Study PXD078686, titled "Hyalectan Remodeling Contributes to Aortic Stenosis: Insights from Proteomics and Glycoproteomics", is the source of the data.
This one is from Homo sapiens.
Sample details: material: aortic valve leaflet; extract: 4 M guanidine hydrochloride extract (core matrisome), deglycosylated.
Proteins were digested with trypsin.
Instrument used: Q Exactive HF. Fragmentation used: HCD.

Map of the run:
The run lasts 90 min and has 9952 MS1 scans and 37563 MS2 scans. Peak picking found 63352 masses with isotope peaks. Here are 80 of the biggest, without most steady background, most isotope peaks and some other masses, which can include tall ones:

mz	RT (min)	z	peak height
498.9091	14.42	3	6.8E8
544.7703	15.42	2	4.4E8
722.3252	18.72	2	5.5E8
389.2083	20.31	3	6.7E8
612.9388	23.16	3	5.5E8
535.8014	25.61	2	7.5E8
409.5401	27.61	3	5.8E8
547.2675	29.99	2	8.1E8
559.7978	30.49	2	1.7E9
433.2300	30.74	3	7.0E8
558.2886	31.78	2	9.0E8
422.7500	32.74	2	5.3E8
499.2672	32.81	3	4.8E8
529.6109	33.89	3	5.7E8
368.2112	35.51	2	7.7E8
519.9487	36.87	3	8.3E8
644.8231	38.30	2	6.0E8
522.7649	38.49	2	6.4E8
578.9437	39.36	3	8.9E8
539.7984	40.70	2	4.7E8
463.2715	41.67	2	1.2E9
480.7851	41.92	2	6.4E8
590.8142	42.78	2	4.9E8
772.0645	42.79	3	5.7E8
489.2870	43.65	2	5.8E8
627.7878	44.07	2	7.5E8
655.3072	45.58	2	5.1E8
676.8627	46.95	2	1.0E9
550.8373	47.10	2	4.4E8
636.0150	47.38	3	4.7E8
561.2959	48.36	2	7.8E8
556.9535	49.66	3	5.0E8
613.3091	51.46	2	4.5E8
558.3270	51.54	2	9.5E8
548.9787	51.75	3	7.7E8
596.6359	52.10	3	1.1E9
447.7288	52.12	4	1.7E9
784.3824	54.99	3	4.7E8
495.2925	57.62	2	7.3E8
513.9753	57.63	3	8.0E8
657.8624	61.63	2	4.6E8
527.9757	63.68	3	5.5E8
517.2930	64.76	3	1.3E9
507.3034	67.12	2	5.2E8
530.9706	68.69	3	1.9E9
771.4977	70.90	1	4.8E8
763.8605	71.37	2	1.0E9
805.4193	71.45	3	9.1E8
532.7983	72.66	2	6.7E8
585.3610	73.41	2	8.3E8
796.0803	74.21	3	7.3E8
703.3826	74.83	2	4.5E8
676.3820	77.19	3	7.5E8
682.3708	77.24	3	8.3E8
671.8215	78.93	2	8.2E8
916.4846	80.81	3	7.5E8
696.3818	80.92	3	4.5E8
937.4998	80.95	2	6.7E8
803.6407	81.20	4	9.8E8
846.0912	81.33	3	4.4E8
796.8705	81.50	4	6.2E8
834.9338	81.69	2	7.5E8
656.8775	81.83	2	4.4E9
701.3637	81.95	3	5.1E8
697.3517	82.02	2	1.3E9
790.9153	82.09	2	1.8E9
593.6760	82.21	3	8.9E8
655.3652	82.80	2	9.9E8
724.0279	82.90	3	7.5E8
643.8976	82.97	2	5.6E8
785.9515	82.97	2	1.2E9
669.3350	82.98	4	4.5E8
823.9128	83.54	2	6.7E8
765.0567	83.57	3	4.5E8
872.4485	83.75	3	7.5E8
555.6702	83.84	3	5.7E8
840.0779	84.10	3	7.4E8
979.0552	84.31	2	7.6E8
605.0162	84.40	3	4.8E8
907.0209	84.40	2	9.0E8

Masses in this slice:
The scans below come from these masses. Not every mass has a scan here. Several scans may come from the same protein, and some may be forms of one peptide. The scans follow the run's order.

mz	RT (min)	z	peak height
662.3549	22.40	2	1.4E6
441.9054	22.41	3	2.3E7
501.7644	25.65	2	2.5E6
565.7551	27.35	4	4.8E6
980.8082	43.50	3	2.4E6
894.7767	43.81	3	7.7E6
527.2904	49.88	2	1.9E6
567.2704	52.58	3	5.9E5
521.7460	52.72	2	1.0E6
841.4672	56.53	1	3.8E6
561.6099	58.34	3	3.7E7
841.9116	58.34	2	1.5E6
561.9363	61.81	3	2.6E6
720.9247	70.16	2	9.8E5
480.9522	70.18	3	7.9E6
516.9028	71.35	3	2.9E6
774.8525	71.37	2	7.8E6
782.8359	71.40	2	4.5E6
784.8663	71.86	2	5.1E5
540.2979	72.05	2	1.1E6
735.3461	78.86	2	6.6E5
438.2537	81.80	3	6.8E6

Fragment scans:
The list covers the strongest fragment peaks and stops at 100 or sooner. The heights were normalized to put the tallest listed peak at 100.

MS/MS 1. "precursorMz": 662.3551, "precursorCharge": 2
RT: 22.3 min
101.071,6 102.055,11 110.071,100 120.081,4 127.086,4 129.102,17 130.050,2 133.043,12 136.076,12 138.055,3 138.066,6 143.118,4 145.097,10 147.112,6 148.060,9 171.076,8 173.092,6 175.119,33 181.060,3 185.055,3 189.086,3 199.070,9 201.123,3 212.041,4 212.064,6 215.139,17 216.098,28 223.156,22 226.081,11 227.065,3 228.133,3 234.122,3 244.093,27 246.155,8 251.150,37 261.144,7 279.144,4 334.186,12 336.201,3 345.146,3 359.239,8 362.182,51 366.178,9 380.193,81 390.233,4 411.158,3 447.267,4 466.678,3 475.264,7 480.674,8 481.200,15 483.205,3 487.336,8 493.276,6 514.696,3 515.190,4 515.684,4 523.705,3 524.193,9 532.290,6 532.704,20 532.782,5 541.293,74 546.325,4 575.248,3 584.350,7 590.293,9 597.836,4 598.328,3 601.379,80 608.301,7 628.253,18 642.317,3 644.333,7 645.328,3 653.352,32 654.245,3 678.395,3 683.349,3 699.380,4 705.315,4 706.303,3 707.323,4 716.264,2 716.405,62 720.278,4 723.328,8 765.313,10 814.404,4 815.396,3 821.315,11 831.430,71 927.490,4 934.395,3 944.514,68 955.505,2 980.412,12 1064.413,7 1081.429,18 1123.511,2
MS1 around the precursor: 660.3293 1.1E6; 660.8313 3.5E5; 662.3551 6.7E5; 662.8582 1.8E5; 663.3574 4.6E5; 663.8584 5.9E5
ID: ELHLDN[+0.9840]NKLAR (secure, 99%)
Protein: Biglycan (BGN, P21810)
Identified fragments:
110.071	immonium H
380.193	b_3
601.379	y_5
541.293	y_9++
831.430	y_7
944.514	y_8
716.405	y_6
362.182	b_3-H2O
251.150	internal-LH
175.119	y_1
653.352	p-H2O++
223.156	internal-LH-CO
215.139	a_2
102.055	a_1
366.178	internal-HLD
590.293	b_5-H2O
487.336	y_4
246.155	y_2
723.328	b_6
359.239	y_3
475.264	b_4-H2O
584.350	y_5-NH3
608.301	b_5
493.276	b_4
532.290	y_9-H2O++
532.782	y_9-NH3++
705.315	b_6-H2O
927.490	y_8-NH3
814.404	y_7-NH3
699.380	y_6-NH3
597.836	y_10++
706.303	b_6-NH3

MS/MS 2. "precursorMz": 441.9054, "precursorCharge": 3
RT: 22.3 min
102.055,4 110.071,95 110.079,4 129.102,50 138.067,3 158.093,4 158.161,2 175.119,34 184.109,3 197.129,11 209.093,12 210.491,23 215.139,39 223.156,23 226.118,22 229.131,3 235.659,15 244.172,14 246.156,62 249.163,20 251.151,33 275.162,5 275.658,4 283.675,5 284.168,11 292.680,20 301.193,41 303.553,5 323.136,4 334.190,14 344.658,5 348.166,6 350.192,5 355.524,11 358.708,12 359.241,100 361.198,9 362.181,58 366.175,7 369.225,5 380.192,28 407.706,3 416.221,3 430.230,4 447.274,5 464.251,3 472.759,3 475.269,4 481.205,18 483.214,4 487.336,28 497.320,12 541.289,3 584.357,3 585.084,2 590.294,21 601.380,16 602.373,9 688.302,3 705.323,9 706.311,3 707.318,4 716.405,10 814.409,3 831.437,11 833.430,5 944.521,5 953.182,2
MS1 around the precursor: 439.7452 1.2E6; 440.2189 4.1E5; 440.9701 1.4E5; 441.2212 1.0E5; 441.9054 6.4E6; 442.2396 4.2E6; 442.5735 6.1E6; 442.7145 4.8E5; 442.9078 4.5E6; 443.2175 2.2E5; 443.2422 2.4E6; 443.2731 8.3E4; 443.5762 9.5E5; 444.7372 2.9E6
The same neutral mass as scan 1, in a different charge state and at about the same time. Recurring here: that scan's y_2, y_3, y_4, y_5, y_6, y_7, y_8 and y_9++.
ID: ELHLDN[+0.9840]NKLAR (secure, 98%)
Protein: Biglycan (BGN, P21810)
Identified fragments:
359.241	y_3
110.071	immonium H
246.156	y_2
362.181	b_3-H2O
301.193	y_5++
215.139	a_2
175.119	y_1
251.151	internal-LH
487.336	y_4
380.192	b_3
223.156	internal-LH-CO
590.294	b_5-H2O
292.680	y_5-NH3++
481.205	internal-HLDN[+0.9840]
601.380	y_5
235.659	y_4-NH3++
244.172	y_4++
358.708	y_6++
831.437	y_7
716.405	y_6
361.198	y_9+++
705.323	b_6-H2O
366.175	internal-HLD
944.521	y_8
350.192	y_6-NH3++
475.269	b_4-H2O
158.093	y_1-NH3
102.055	a_1
229.131	y_2-NH3
416.221	y_7++
706.311	b_6-NH3
464.251	y_8-NH3++
814.409	y_7-NH3
407.706	y_7-NH3++
584.357	y_5-NH3
541.289	y_9++
472.759	y_8++

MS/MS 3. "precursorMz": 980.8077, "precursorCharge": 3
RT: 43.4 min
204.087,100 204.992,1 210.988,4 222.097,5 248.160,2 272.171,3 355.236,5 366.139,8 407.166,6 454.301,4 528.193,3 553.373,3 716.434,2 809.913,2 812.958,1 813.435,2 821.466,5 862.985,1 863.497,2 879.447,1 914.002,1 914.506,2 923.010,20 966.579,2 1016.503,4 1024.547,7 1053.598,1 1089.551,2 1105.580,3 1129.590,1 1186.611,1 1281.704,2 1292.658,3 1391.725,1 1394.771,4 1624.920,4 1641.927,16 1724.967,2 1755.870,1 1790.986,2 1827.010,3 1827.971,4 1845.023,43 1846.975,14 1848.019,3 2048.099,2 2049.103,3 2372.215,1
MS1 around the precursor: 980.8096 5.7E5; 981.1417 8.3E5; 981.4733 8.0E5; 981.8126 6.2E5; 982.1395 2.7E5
ID: LLQVVYLHSNN[+1298.4760]ITK (probable, 90%)
Protein: Biglycan (BGN, P21810)
Identified fragments:
204.087	ox HexNAc
1845.023	Y1
923.010	Y1++
1641.927	Y0
366.139	ox HexHexNAc
1024.547	Y2++
821.466	Y0++
355.236	b_3
454.301	b_4
1394.771	b_12
2049.103	Y2 isotope
528.193	ox Hex2HexNAc
1105.580	Y3++
553.373	b_5
2048.099	Y2
716.434	b_6
1089.551	y_9
248.160	y_2
966.579	b_8
813.435	y_7
1281.704	b_11
1053.598	b_9
1186.611	Y4++
2372.215	Y4

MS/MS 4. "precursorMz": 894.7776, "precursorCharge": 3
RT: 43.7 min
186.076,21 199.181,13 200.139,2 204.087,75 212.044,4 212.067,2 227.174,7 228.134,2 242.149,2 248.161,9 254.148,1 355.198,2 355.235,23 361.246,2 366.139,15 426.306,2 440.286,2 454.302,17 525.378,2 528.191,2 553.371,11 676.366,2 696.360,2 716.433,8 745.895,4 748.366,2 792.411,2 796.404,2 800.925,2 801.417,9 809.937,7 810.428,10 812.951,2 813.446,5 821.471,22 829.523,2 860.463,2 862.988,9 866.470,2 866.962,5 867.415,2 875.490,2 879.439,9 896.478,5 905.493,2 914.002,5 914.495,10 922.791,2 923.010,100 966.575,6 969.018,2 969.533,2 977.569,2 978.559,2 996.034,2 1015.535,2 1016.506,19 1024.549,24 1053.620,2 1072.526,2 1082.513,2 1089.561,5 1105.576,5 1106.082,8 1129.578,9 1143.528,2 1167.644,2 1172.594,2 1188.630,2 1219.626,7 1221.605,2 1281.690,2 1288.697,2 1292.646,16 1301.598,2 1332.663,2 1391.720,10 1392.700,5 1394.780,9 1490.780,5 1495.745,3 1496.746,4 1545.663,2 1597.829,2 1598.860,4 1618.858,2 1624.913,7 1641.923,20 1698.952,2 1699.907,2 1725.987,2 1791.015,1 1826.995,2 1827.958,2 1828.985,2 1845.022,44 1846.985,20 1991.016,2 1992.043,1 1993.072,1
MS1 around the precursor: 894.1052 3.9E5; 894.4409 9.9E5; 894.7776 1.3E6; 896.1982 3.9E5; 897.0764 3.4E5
ID: LLQVVYLHSNN[+1038.3751]ITK isolated at M+2 (probable, 90%)
Protein: Biglycan (BGN, P21810)
Identified fragments:
923.010	Y1++
204.087	ox HexNAc
1845.022	Y1
1024.549	Y2++
355.235	b_3
821.471	Y0++
186.076	ox HexNAc-H2O
1641.923	Y0
454.302	b_4
366.139	ox HexHexNAc
199.181	a_2
553.371	b_5
1394.780	b_12
248.161	y_2
1106.082	Y3++ isotope
716.433	b_6
227.174	b_2
966.575	b_8
1089.561	y_9
1105.576	Y3++
829.523	b_7
1072.526	y_9-NH3
1053.620	b_9
440.286	internal-LQVV
528.191	ox Hex2HexNAc
228.134	internal-QV
1188.630	y_10
200.139	internal-QV-CO
242.149	internal-LQ
426.306	a_4
996.034	Y1+Fuc++
1281.690	b_11
796.404	y_7-NH3
525.378	a_5
361.246	y_3
1167.644	b_10
676.366	y_6

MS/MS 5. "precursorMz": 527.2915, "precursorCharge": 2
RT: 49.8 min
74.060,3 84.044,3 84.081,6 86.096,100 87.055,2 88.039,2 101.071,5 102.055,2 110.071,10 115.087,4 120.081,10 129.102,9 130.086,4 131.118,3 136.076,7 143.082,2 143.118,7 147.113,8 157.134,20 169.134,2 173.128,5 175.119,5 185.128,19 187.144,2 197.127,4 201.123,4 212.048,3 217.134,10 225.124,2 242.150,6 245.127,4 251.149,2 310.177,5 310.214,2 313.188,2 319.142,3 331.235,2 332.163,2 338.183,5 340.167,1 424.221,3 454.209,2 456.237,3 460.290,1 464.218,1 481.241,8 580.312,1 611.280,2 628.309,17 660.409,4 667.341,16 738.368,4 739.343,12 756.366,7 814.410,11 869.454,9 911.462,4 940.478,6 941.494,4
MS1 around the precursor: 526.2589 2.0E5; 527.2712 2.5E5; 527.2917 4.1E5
ID: LAIQFGNYK (secure, 99%)
Protein: Biglycan (BGN, P21810)
Identified fragments:
86.096	immonium L/I
157.134	a_2
185.128	b_2
628.309	y_5
739.343	y_6-NH3
120.081	immonium F
869.454	y_7
129.102	y_1-H2O
481.241	y_4
147.113	y_1
756.366	y_6
136.076	immonium Y
84.081	immonium K-NH3
242.150	internal-IQ
940.478	y_8
101.071	immonium Q
310.177	y_2
130.086	y_1-NH3
84.044	immonium Q-NH3
424.221	y_3
319.142	internal-FGN
87.055	immonium N
313.188	internal-AIQ
611.280	y_5-NH3
464.218	y_4-NH3

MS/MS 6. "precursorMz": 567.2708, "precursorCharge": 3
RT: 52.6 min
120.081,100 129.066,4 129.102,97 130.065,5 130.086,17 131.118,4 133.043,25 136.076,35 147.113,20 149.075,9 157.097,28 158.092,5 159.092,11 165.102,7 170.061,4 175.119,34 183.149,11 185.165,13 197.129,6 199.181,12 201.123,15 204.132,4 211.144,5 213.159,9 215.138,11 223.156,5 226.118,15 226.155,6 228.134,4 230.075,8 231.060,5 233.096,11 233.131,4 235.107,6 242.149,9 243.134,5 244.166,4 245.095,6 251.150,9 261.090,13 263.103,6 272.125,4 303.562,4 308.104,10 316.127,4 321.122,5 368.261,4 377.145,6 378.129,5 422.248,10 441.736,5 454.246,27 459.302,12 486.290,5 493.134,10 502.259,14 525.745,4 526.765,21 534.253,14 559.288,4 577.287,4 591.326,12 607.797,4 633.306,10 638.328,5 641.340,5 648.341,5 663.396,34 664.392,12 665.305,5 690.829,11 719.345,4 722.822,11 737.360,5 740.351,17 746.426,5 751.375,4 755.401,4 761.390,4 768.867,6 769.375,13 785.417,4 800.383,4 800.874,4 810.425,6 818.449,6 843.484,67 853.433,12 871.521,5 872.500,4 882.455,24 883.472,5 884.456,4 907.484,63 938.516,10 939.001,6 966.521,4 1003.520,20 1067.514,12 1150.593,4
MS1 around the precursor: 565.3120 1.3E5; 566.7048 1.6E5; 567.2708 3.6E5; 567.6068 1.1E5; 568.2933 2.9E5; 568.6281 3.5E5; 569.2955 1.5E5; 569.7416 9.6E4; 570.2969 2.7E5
ID: VGVN[+0.9840]DFC[+57.0215]PM[+15.9949]GFGVKR (probable, 95%)
Protein: Biglycan (BGN, P21810)
Identified fragments:
120.081	immonium F
129.102	a_2
843.484	y_8-CH4SO
907.484	y_8
663.396	y_6
175.119	y_1
157.097	b_2
454.246	y_8++
133.043	immonium C(cam)
1003.520	y_9-CH4SO
502.259	y_9-CH4SO++
534.253	y_9++
1067.514	y_9
459.302	y_4
722.822	y_12++
633.306	y_11-CH4SO++
422.248	y_8-CH4SO++
768.867	y_14-CH4SO++
810.425	y_7
665.305	y_11++
158.092	y_1-NH3
378.129	internal-N[+0.9840]DF
800.874	y_14++
272.125	internal-GVN[+0.9840]
607.797	y_10++
525.745	y_9-NH3++

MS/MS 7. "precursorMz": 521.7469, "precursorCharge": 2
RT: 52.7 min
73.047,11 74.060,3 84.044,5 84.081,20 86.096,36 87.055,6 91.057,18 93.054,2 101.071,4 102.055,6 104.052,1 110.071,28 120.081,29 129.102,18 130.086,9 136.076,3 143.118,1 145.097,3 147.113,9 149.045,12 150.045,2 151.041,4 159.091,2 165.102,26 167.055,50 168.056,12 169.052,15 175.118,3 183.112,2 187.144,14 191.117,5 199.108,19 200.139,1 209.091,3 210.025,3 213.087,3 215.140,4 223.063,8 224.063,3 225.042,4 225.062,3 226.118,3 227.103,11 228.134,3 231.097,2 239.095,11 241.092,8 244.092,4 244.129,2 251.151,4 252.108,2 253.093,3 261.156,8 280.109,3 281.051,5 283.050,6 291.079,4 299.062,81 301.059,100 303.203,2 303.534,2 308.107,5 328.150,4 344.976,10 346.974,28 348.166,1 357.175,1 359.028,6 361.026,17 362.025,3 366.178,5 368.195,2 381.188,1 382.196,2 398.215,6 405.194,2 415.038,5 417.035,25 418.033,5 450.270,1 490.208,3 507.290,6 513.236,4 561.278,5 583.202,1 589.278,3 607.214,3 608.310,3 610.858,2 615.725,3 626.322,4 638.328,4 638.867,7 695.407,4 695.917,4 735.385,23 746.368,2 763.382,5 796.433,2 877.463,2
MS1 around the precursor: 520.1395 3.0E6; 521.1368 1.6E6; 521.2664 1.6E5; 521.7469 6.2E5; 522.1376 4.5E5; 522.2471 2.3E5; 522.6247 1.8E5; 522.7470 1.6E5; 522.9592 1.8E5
ID: FC[+57.0215]PMGFGVK (probable, 90%)
Protein: Biglycan (BGN, P21810)
Identified fragments:
120.081	immonium F
735.385	y_7
84.081	immonium K-NH3
129.102	y_1-H2O
147.113	y_1
130.086	y_1-NH3
507.290	y_5
308.107	b_2
513.236	p-NH3++
638.328	y_6
280.109	a_2
303.203	y_3
368.195	y_7++
104.052	immonium M
450.270	y_4

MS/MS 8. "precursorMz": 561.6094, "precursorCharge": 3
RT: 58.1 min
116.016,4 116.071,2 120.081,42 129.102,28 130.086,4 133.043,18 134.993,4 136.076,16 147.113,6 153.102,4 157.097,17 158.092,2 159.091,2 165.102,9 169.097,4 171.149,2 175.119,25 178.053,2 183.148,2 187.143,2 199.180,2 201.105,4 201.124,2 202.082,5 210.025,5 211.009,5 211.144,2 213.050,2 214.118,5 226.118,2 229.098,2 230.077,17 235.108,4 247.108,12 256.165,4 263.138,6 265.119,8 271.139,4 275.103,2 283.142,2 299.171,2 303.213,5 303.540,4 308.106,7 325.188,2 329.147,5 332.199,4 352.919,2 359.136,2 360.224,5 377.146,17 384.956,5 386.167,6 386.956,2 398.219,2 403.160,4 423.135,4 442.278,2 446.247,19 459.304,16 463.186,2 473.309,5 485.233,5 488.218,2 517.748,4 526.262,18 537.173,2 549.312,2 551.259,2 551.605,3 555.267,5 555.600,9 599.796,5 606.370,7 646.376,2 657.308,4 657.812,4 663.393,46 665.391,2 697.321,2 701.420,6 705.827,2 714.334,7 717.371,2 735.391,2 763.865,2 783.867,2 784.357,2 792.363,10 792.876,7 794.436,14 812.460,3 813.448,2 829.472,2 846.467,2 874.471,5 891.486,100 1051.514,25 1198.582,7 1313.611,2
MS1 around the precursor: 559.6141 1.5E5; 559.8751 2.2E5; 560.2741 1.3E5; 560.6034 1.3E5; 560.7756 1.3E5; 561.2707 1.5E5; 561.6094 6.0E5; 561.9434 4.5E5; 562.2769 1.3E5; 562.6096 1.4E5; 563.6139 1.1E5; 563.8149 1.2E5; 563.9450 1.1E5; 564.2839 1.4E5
Compared with scan 6, the neutral mass is about 16.98 Da lighter. Recurring here: that scan's b_2, y_1, y_4 and y_6. Moved by the same mass, divided by the ion's charge: scan 6's y_12++ to 714.334.
ID: VGVNDFC[+57.0215]PMGFGVKR (secure, 99%)
Protein: Biglycan (BGN, P21810)
Identified fragments:
891.486	y_8
663.393	y_6
120.081	immonium F
129.102	a_2
1051.514	y_9
175.119	y_1
446.247	y_8++
133.043	immonium C(cam)
526.262	y_9++
377.146	internal-NDF
230.077	internal-ND
157.097	b_2
459.304	y_4
794.436	y_7
555.600	p-H2O+++
606.370	y_5
714.334	y_12++
308.106	internal-FC[+57.0215]
1198.582	y_10
386.167	internal-GVND
485.233	b_5
214.118	internal-VN
303.213	y_2
329.147	internal-VND
599.796	y_10++
202.082	internal-ND-CO
271.139	internal-GVN
657.812	y_11++ isotope
657.308	y_11++
517.748	y_9-NH3++
256.165	b_3
332.199	y_6++
423.135	internal-DFC[+57.0215]
201.105	internal-PM-CO
1313.611	y_11
537.173	internal-NDFC[+57.0215]
158.092	y_1-NH3
229.098	internal-PM
763.865	y_13++
783.867	y_14-NH3++
442.278	y_4-NH3

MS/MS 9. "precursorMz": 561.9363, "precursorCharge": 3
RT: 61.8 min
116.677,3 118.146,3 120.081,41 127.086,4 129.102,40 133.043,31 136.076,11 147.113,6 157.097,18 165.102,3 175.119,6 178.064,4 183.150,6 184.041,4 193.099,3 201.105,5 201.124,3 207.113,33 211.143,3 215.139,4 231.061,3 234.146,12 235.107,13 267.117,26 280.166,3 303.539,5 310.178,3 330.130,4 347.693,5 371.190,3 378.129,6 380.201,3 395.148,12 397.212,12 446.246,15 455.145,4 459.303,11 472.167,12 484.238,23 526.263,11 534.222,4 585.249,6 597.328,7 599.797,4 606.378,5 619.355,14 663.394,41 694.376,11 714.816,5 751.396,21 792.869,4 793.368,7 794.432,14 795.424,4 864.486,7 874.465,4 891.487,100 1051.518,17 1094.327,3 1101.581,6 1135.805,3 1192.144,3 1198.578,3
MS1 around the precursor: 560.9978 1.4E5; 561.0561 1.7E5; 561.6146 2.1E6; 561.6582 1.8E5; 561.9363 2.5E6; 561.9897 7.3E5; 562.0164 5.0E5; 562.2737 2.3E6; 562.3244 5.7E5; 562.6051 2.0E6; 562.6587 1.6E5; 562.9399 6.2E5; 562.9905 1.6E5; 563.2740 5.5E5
Against scan 8, this peptide measures about 0.98 Da heavier. Recurring here: scan 8's y_6, y_7, y_8, y_8++, y_9, y_9++, y_10 and y_10++. Shifted by that mass, divided by the ion's charge: scan 8's y_12++ to 714.816.
ID: VGVN[+0.9840]DFC[+57.0215]PMGFGVKR (secure, 98%)
Protein: Biglycan (BGN, P21810)
Identified fragments:
891.487	y_8
120.081	immonium F
663.394	y_6
129.102	a_2
133.043	immonium C(cam)
157.097	b_2
1051.518	y_9
446.246	y_8++
794.432	y_7
459.303	y_4
526.263	y_9++
793.368	y_14++ isotope
378.129	internal-N[+0.9840]DF
175.119	y_1
714.816	y_12++
606.378	y_5
792.869	y_14++
874.465	y_8-NH3
330.130	internal-VN[+0.9840]D
599.797	y_10++
1198.578	y_10
231.061	internal-N[+0.9840]D
371.190	b_4

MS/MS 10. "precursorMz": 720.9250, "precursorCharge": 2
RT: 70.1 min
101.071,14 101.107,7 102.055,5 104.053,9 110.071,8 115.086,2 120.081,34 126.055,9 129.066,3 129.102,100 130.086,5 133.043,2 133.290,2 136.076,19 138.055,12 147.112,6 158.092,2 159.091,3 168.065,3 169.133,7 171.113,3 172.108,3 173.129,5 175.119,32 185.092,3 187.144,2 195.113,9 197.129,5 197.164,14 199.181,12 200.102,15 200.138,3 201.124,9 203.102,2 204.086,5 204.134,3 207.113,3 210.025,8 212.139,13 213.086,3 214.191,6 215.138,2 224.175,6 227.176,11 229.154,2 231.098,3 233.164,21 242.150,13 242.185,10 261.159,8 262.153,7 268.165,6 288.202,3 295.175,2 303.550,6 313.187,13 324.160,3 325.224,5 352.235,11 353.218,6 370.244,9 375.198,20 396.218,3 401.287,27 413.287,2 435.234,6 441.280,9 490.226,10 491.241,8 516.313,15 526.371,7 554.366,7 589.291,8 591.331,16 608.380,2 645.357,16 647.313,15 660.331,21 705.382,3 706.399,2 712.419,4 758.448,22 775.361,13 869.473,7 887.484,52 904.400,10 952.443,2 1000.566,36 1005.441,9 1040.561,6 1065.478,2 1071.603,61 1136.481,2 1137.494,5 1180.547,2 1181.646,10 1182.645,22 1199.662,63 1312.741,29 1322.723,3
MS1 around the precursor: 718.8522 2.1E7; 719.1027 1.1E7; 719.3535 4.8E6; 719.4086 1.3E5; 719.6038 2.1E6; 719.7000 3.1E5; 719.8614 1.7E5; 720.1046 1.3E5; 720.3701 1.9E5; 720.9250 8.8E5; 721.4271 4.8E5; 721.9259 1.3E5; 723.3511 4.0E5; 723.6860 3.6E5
ID: KIQAIELEDLLR (secure, 99%)
Protein: Biglycan (BGN, P21810)
Identified fragments:
1199.662	y_10
1071.603	y_9
887.484	y_7
1000.566	y_8
175.119	y_1
1312.741	y_11
401.287	y_3
1182.645	y_10-NH3
645.357	y_5
591.331	y_10-H2O++
516.313	y_4
200.102	internal-QA
101.071	immonium Q
313.187	internal-IQA
242.150	internal-IQ
199.181	internal-LL-CO
227.176	internal-LL
352.235	b_3-H2O
1181.646	y_10-H2O
242.185	b_2
441.280	b_4
370.244	b_3
869.473	y_7-H2O
101.107	a_1
554.366	b_5
526.371	a_5
214.191	a_2
224.175	b_2-H2O
1040.561	b_9
353.218	b_3-NH3
102.055	immonium E
288.202	y_2
172.108	internal-QA-CO
158.092	y_1-NH3
413.287	a_4

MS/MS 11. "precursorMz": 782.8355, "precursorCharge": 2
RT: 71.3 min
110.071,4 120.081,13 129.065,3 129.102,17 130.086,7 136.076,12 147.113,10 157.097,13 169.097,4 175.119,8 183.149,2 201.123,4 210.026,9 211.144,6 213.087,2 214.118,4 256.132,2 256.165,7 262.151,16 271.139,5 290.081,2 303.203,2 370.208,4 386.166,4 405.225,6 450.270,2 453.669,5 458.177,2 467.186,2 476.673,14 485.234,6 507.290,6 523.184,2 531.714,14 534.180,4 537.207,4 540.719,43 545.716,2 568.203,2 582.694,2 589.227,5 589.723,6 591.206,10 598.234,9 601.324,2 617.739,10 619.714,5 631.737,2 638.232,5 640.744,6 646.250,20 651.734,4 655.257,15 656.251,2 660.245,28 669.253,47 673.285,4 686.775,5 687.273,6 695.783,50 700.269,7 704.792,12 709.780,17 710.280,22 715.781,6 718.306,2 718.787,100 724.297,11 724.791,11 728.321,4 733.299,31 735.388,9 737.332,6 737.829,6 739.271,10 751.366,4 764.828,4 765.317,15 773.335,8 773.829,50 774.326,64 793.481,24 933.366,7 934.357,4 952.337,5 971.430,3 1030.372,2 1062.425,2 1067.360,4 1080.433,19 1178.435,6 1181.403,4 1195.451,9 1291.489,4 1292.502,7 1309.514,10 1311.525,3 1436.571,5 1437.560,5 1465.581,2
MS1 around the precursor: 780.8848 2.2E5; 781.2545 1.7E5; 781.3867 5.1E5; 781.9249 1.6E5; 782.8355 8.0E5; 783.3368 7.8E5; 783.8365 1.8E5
ID: none found

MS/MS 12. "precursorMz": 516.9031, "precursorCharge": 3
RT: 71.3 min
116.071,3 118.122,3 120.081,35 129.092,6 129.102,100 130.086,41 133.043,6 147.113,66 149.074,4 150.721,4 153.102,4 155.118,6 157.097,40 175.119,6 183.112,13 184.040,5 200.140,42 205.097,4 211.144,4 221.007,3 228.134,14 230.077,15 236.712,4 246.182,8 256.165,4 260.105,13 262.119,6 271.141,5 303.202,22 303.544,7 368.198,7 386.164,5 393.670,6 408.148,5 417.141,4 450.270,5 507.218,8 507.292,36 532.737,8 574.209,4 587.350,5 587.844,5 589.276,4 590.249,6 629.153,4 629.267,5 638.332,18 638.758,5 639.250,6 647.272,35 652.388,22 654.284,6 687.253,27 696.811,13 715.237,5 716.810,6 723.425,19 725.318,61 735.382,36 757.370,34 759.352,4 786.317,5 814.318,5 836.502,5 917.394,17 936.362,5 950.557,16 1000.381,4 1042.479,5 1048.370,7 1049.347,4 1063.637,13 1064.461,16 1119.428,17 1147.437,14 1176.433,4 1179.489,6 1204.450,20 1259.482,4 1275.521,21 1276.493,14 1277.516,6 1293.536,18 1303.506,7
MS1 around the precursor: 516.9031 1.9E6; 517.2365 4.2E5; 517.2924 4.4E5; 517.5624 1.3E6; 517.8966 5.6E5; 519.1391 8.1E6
Relative to scan 8, the neutral mass is about 134.12 Da lighter. Recurring here: that scan's b_2 and b_3. Shifted by that mass, divided by the ion's charge: scan 8's y_11 to 1179.489 (y_10 here), y_11++ to 590.249 (y_10++ here), y_12++ to 647.272 (y_11++ here), y_13++ to 696.811 (y_12++ here).
ID: VGVNDFC[+57.0215]PMGFGVK and a sodium ion in place of a proton (+21.982 Da), position not fixed by the fragments (probable, 90%)
Protein: Biglycan (BGN, P21810)
Identified fragments:
129.102	a_2
147.113	y_1
725.318	y_13++
130.086	y_1-NH3
157.097	b_2
735.382	y_7
507.292	y_5
120.081	immonium F
647.272	y_11++
303.202	y_3
1275.521	y_11-H2O
638.332	y_6
1293.536	y_11
696.811	y_12++
507.218	b_5
246.182	y_2
1303.506	b_12
368.198	y_7++
590.249	y_10++
133.043	immonium C(cam)
654.284	b_6
716.810	y_13-NH3++
1179.489	y_10
262.119	internal-GFG
814.318	b_7
271.141	internal-GVN
408.148	internal-GVND[+21.9819]
450.270	y_4
1042.479	y_9
786.317	a_7
638.758	y_11-NH3++
205.097	internal-GF
589.276	internal-PMGFGV
256.165	b_3

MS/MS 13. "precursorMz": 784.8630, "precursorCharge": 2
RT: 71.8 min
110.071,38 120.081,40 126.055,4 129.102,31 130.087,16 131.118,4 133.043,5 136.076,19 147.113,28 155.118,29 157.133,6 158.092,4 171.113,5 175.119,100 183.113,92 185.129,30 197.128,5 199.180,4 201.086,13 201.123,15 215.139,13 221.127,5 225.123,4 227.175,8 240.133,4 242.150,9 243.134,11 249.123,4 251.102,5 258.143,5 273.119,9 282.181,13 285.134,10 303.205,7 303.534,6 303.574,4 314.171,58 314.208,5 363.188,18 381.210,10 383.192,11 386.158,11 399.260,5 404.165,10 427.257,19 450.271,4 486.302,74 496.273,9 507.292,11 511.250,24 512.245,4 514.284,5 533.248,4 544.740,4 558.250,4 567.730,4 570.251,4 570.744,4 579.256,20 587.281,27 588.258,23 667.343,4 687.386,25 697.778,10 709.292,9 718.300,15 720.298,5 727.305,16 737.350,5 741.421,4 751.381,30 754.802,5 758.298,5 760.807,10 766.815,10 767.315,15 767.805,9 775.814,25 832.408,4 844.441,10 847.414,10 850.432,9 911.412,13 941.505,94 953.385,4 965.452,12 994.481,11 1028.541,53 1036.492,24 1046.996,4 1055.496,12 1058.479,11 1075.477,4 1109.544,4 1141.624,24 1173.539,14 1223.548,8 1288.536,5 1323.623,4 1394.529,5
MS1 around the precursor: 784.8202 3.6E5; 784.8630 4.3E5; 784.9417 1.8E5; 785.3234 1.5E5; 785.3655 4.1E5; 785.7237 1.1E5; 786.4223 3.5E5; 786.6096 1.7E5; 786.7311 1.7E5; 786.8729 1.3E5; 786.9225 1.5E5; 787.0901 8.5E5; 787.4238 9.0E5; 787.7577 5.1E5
Compared with scan 12, this peptide measures about 20.02 Da heavier. Shared peaks include that scan's y_1, y_3, y_4 and y_5.
ID: [+26.0157]-VGVNDFC[+57.0215]PM[+15.9949]GFGVK (favoured, 65%) or [+26.0157]-VGVNDFC[+57.0215]P[+15.9949]MGFGVK (outside chance, 20%)
Same sequence; the site is what is uncertain.
Protein: Biglycan (BGN, P21810)
Identified fragments, assuming the first:
183.113	b_2
120.081	immonium F
129.102	y_1-H2O
751.381	y_7
155.118	a_2
147.113	y_1
687.386	y_7-CH4SO
511.250	b_5
130.087	y_1-NH3
911.412	y_8
282.181	b_3
507.292	y_5
1058.479	y_9
994.481	y_9-CH4SO
847.414	y_8-CH4SO
1223.548	y_11-CH4SO
303.205	y_3
133.043	immonium C(cam)
450.271	y_4

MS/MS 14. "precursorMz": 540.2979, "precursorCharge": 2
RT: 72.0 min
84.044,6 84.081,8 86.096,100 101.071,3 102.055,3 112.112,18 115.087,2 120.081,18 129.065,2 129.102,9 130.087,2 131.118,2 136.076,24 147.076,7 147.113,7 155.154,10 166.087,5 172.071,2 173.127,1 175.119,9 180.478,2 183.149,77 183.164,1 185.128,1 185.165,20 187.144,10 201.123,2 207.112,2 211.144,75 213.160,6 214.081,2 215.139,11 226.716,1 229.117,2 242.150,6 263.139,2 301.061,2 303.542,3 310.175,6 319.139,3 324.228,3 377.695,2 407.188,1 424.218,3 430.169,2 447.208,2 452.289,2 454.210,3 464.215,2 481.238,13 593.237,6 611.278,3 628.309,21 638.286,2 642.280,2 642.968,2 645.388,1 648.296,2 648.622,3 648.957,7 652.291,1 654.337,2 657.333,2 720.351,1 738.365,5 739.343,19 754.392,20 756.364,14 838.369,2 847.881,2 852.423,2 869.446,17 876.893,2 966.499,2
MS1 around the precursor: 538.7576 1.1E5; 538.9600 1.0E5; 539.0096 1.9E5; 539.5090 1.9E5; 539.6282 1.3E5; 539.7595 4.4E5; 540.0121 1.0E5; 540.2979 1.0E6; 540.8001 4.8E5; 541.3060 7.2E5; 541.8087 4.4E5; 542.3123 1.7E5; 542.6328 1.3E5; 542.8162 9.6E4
Relative to scan 5, this peptide measures about 26.01 Da heavier. Shared peaks include scan 5's y_1, y_2, y_3, y_4, y_5, y_6 and y_7. Moved by the same mass: scan 5's b_2 to 211.144.
ID: [+26.0157]-LAIQFGNYK (favoured, 75%)
Protein: Biglycan (BGN, P21810), if the peptide is right
Identified fragments:
86.096	immonium L/I
183.149	a_2
211.144	b_2
136.076	immonium Y
628.309	y_5
739.343	y_6-NH3
120.081	immonium F
112.112	a_1
869.446	y_7
756.364	y_6
481.238	y_4
129.102	y_1-H2O
84.081	immonium K-NH3
147.113	y_1
242.150	internal-IQ
310.175	y_2
84.044	immonium Q-NH3
101.071	immonium Q
424.218	y_3
324.228	b_3
319.139	internal-FGN
611.278	y_5-NH3
130.087	y_1-NH3
852.423	y_7-NH3
452.289	b_4
172.071	internal-GN
464.215	y_4-NH3
407.188	y_3-NH3
185.128	internal-AI

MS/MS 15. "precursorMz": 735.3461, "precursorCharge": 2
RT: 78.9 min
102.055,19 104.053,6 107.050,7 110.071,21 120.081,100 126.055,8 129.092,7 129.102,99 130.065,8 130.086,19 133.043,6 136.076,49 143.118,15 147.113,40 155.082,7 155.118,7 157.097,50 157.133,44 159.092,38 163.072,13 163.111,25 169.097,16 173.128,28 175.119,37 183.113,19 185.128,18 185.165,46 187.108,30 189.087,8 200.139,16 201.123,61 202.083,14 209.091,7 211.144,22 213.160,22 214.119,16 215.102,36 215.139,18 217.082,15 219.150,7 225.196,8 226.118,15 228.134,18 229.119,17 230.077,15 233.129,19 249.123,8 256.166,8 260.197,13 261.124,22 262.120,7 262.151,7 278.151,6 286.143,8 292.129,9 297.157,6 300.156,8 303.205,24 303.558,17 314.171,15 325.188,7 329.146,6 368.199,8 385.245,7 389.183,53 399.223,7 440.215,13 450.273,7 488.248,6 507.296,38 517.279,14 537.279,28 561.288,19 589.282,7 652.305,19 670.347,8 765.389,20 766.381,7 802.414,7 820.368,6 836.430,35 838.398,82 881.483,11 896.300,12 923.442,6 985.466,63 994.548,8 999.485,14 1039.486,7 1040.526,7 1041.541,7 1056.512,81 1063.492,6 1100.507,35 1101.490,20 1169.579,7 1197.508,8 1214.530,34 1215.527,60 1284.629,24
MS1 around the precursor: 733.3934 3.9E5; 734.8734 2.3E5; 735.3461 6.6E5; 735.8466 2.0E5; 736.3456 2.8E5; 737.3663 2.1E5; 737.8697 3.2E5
Compared with scan 12, the neutral mass is about 79.01 Da lighter. The peaks in common include scan 12's b_2, b_3, y_1, y_3, y_4, y_5 and y_7++. Moved by the same mass: that scan's y_11 to 1214.530.
ID: VGVNDFCPMGFGVK (secure, 99%)
Protein: Biglycan (BGN, P21810)
Identified fragments:
120.081	immonium F
129.102	a_2
838.398	y_8
985.466	y_9
157.097	b_2
147.113	y_1
507.296	y_5
1100.507	y_10
1214.530	y_11
303.205	y_3
130.086	y_1-NH3
1197.508	y_11-NH3
256.166	b_3
368.199	y_7++
262.120	internal-GFG
450.273	y_4
589.282	internal-PMGFGV
104.053	immonium M
329.146	internal-VND

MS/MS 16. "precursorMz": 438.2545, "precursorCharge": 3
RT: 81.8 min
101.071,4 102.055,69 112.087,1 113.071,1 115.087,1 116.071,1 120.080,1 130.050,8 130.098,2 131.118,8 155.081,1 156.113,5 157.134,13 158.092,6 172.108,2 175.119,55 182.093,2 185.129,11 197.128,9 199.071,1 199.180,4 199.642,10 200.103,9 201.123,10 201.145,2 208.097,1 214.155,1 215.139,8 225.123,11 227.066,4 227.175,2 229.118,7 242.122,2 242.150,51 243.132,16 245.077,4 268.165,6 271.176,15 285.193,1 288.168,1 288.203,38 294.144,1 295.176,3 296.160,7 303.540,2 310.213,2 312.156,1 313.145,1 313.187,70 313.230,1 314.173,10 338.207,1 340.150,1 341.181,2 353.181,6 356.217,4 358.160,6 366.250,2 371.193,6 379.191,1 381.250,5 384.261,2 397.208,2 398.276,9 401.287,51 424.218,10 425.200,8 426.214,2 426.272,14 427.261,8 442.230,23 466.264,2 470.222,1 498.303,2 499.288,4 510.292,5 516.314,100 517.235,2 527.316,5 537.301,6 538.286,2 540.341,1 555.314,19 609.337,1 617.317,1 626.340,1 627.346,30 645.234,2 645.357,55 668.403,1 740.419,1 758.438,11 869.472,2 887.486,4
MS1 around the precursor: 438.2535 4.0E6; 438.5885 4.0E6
Against scan 10, the neutral mass is about 128.09 Da lighter. The peaks in common include that scan's y_1, y_2, y_3, y_4, y_5 and y_7. Shifted by that mass: scan 10's b_3 to 242.150 (b_2 here), b_4 to 313.187 (b_3 here), b_5 to 426.272 (b_4 here).
ID: IQAIELEDLLR (secure, 99%)
Protein: Biglycan (BGN, P21810)
Identified fragments:
516.314	y_4
313.187	b_3
102.055	immonium E
645.357	y_5
175.119	y_1
242.150	b_2
401.287	y_3
288.203	y_2
627.346	y_5-H2O
442.230	internal-QAIE
555.314	b_5
243.132	internal-IE
271.176	y_2-NH3
426.272	b_4
157.134	internal-AI-CO
185.129	internal-AI
225.123	b_2-NH3
758.438	y_6
314.173	y_5-H2O++
201.123	internal-DL-CO
398.276	a_4
200.103	internal-QA
215.139	internal-IE-CO
229.118	internal-DL
296.160	b_3-NH3
158.092	y_1-NH3
537.301	b_5-H2O
358.160	internal-LED
527.316	a_5
227.066	internal-ED-H2O
499.288	y_4-NH3
245.077	internal-ED
101.071	immonium Q
356.217	internal-IEL
199.180	internal-LL-CO
887.486	y_7
295.176	b_3-H2O
869.472	y_7-H2O
538.286	b_5-NH3
227.175	internal-LL
201.145	y_3++
498.303	y_4-H2O
384.261	y_3-NH3
172.108	internal-QA-CO
340.150	internal-LED-H2O
338.207	internal-IEL-H2O
668.403	b_6
285.193	a_3
112.087	immonium R-NH3
214.155	a_2

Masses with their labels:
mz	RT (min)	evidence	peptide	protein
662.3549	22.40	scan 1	ELHLDN[+0.9840]NKLAR	BGN
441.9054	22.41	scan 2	ELHLDN[+0.9840]NKLAR	BGN
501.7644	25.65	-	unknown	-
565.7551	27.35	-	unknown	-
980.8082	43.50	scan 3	LLQVVYLHSNN[+1298.4760]ITK	BGN
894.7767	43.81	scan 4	LLQVVYLHSNN[+1038.3751]ITK isolated at M+2	BGN
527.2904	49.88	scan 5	LAIQFGNYK	BGN
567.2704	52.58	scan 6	VGVN[+0.9840]DFC[+57.0215]PM[+15.9949]GFGVKR	BGN
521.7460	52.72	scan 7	FC[+57.0215]PMGFGVK	BGN
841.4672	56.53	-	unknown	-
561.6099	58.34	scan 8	VGVNDFC[+57.0215]PMGFGVKR	BGN
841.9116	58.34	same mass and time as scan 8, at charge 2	VGVNDFC[+57.0215]PMGFGVKR	BGN
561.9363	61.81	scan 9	VGVN[+0.9840]DFC[+57.0215]PMGFGVKR	BGN
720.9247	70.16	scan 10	KIQAIELEDLLR	BGN
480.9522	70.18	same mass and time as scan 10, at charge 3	KIQAIELEDLLR	BGN
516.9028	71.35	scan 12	VGVNDFC[+57.0215]PMGFGVK, carrying a sodium ion in place of a proton (+21.982 Da) at an undetermined site	BGN
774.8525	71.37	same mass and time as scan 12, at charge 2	VGVNDFC[+57.0215]PMGFGVK plus a sodium ion in place of a proton (+21.982 Da), site not determined	BGN
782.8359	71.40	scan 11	unknown	-
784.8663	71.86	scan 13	[+26.0157]-VGVNDFC[+57.0215]PM[+15.9949]GFGVK (site uncertain)	BGN
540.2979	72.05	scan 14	[+26.0157]-LAIQFGNYK (uncertain)	BGN, if the peptide is right
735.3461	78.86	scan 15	VGVNDFCPMGFGVK	BGN
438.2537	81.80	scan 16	IQAIELEDLLR	BGN

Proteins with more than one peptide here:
- Scans 1, 2, 3, 4, 5, 6, 7, 8, 9, 10, 12, 13, 15 and 16: 8 peptides of Biglycan (BGN, P21810). These scans cover residues 240-251, 281-291, 301-329 and 359-367 of its 368 residues. Scan 14 may belong here too.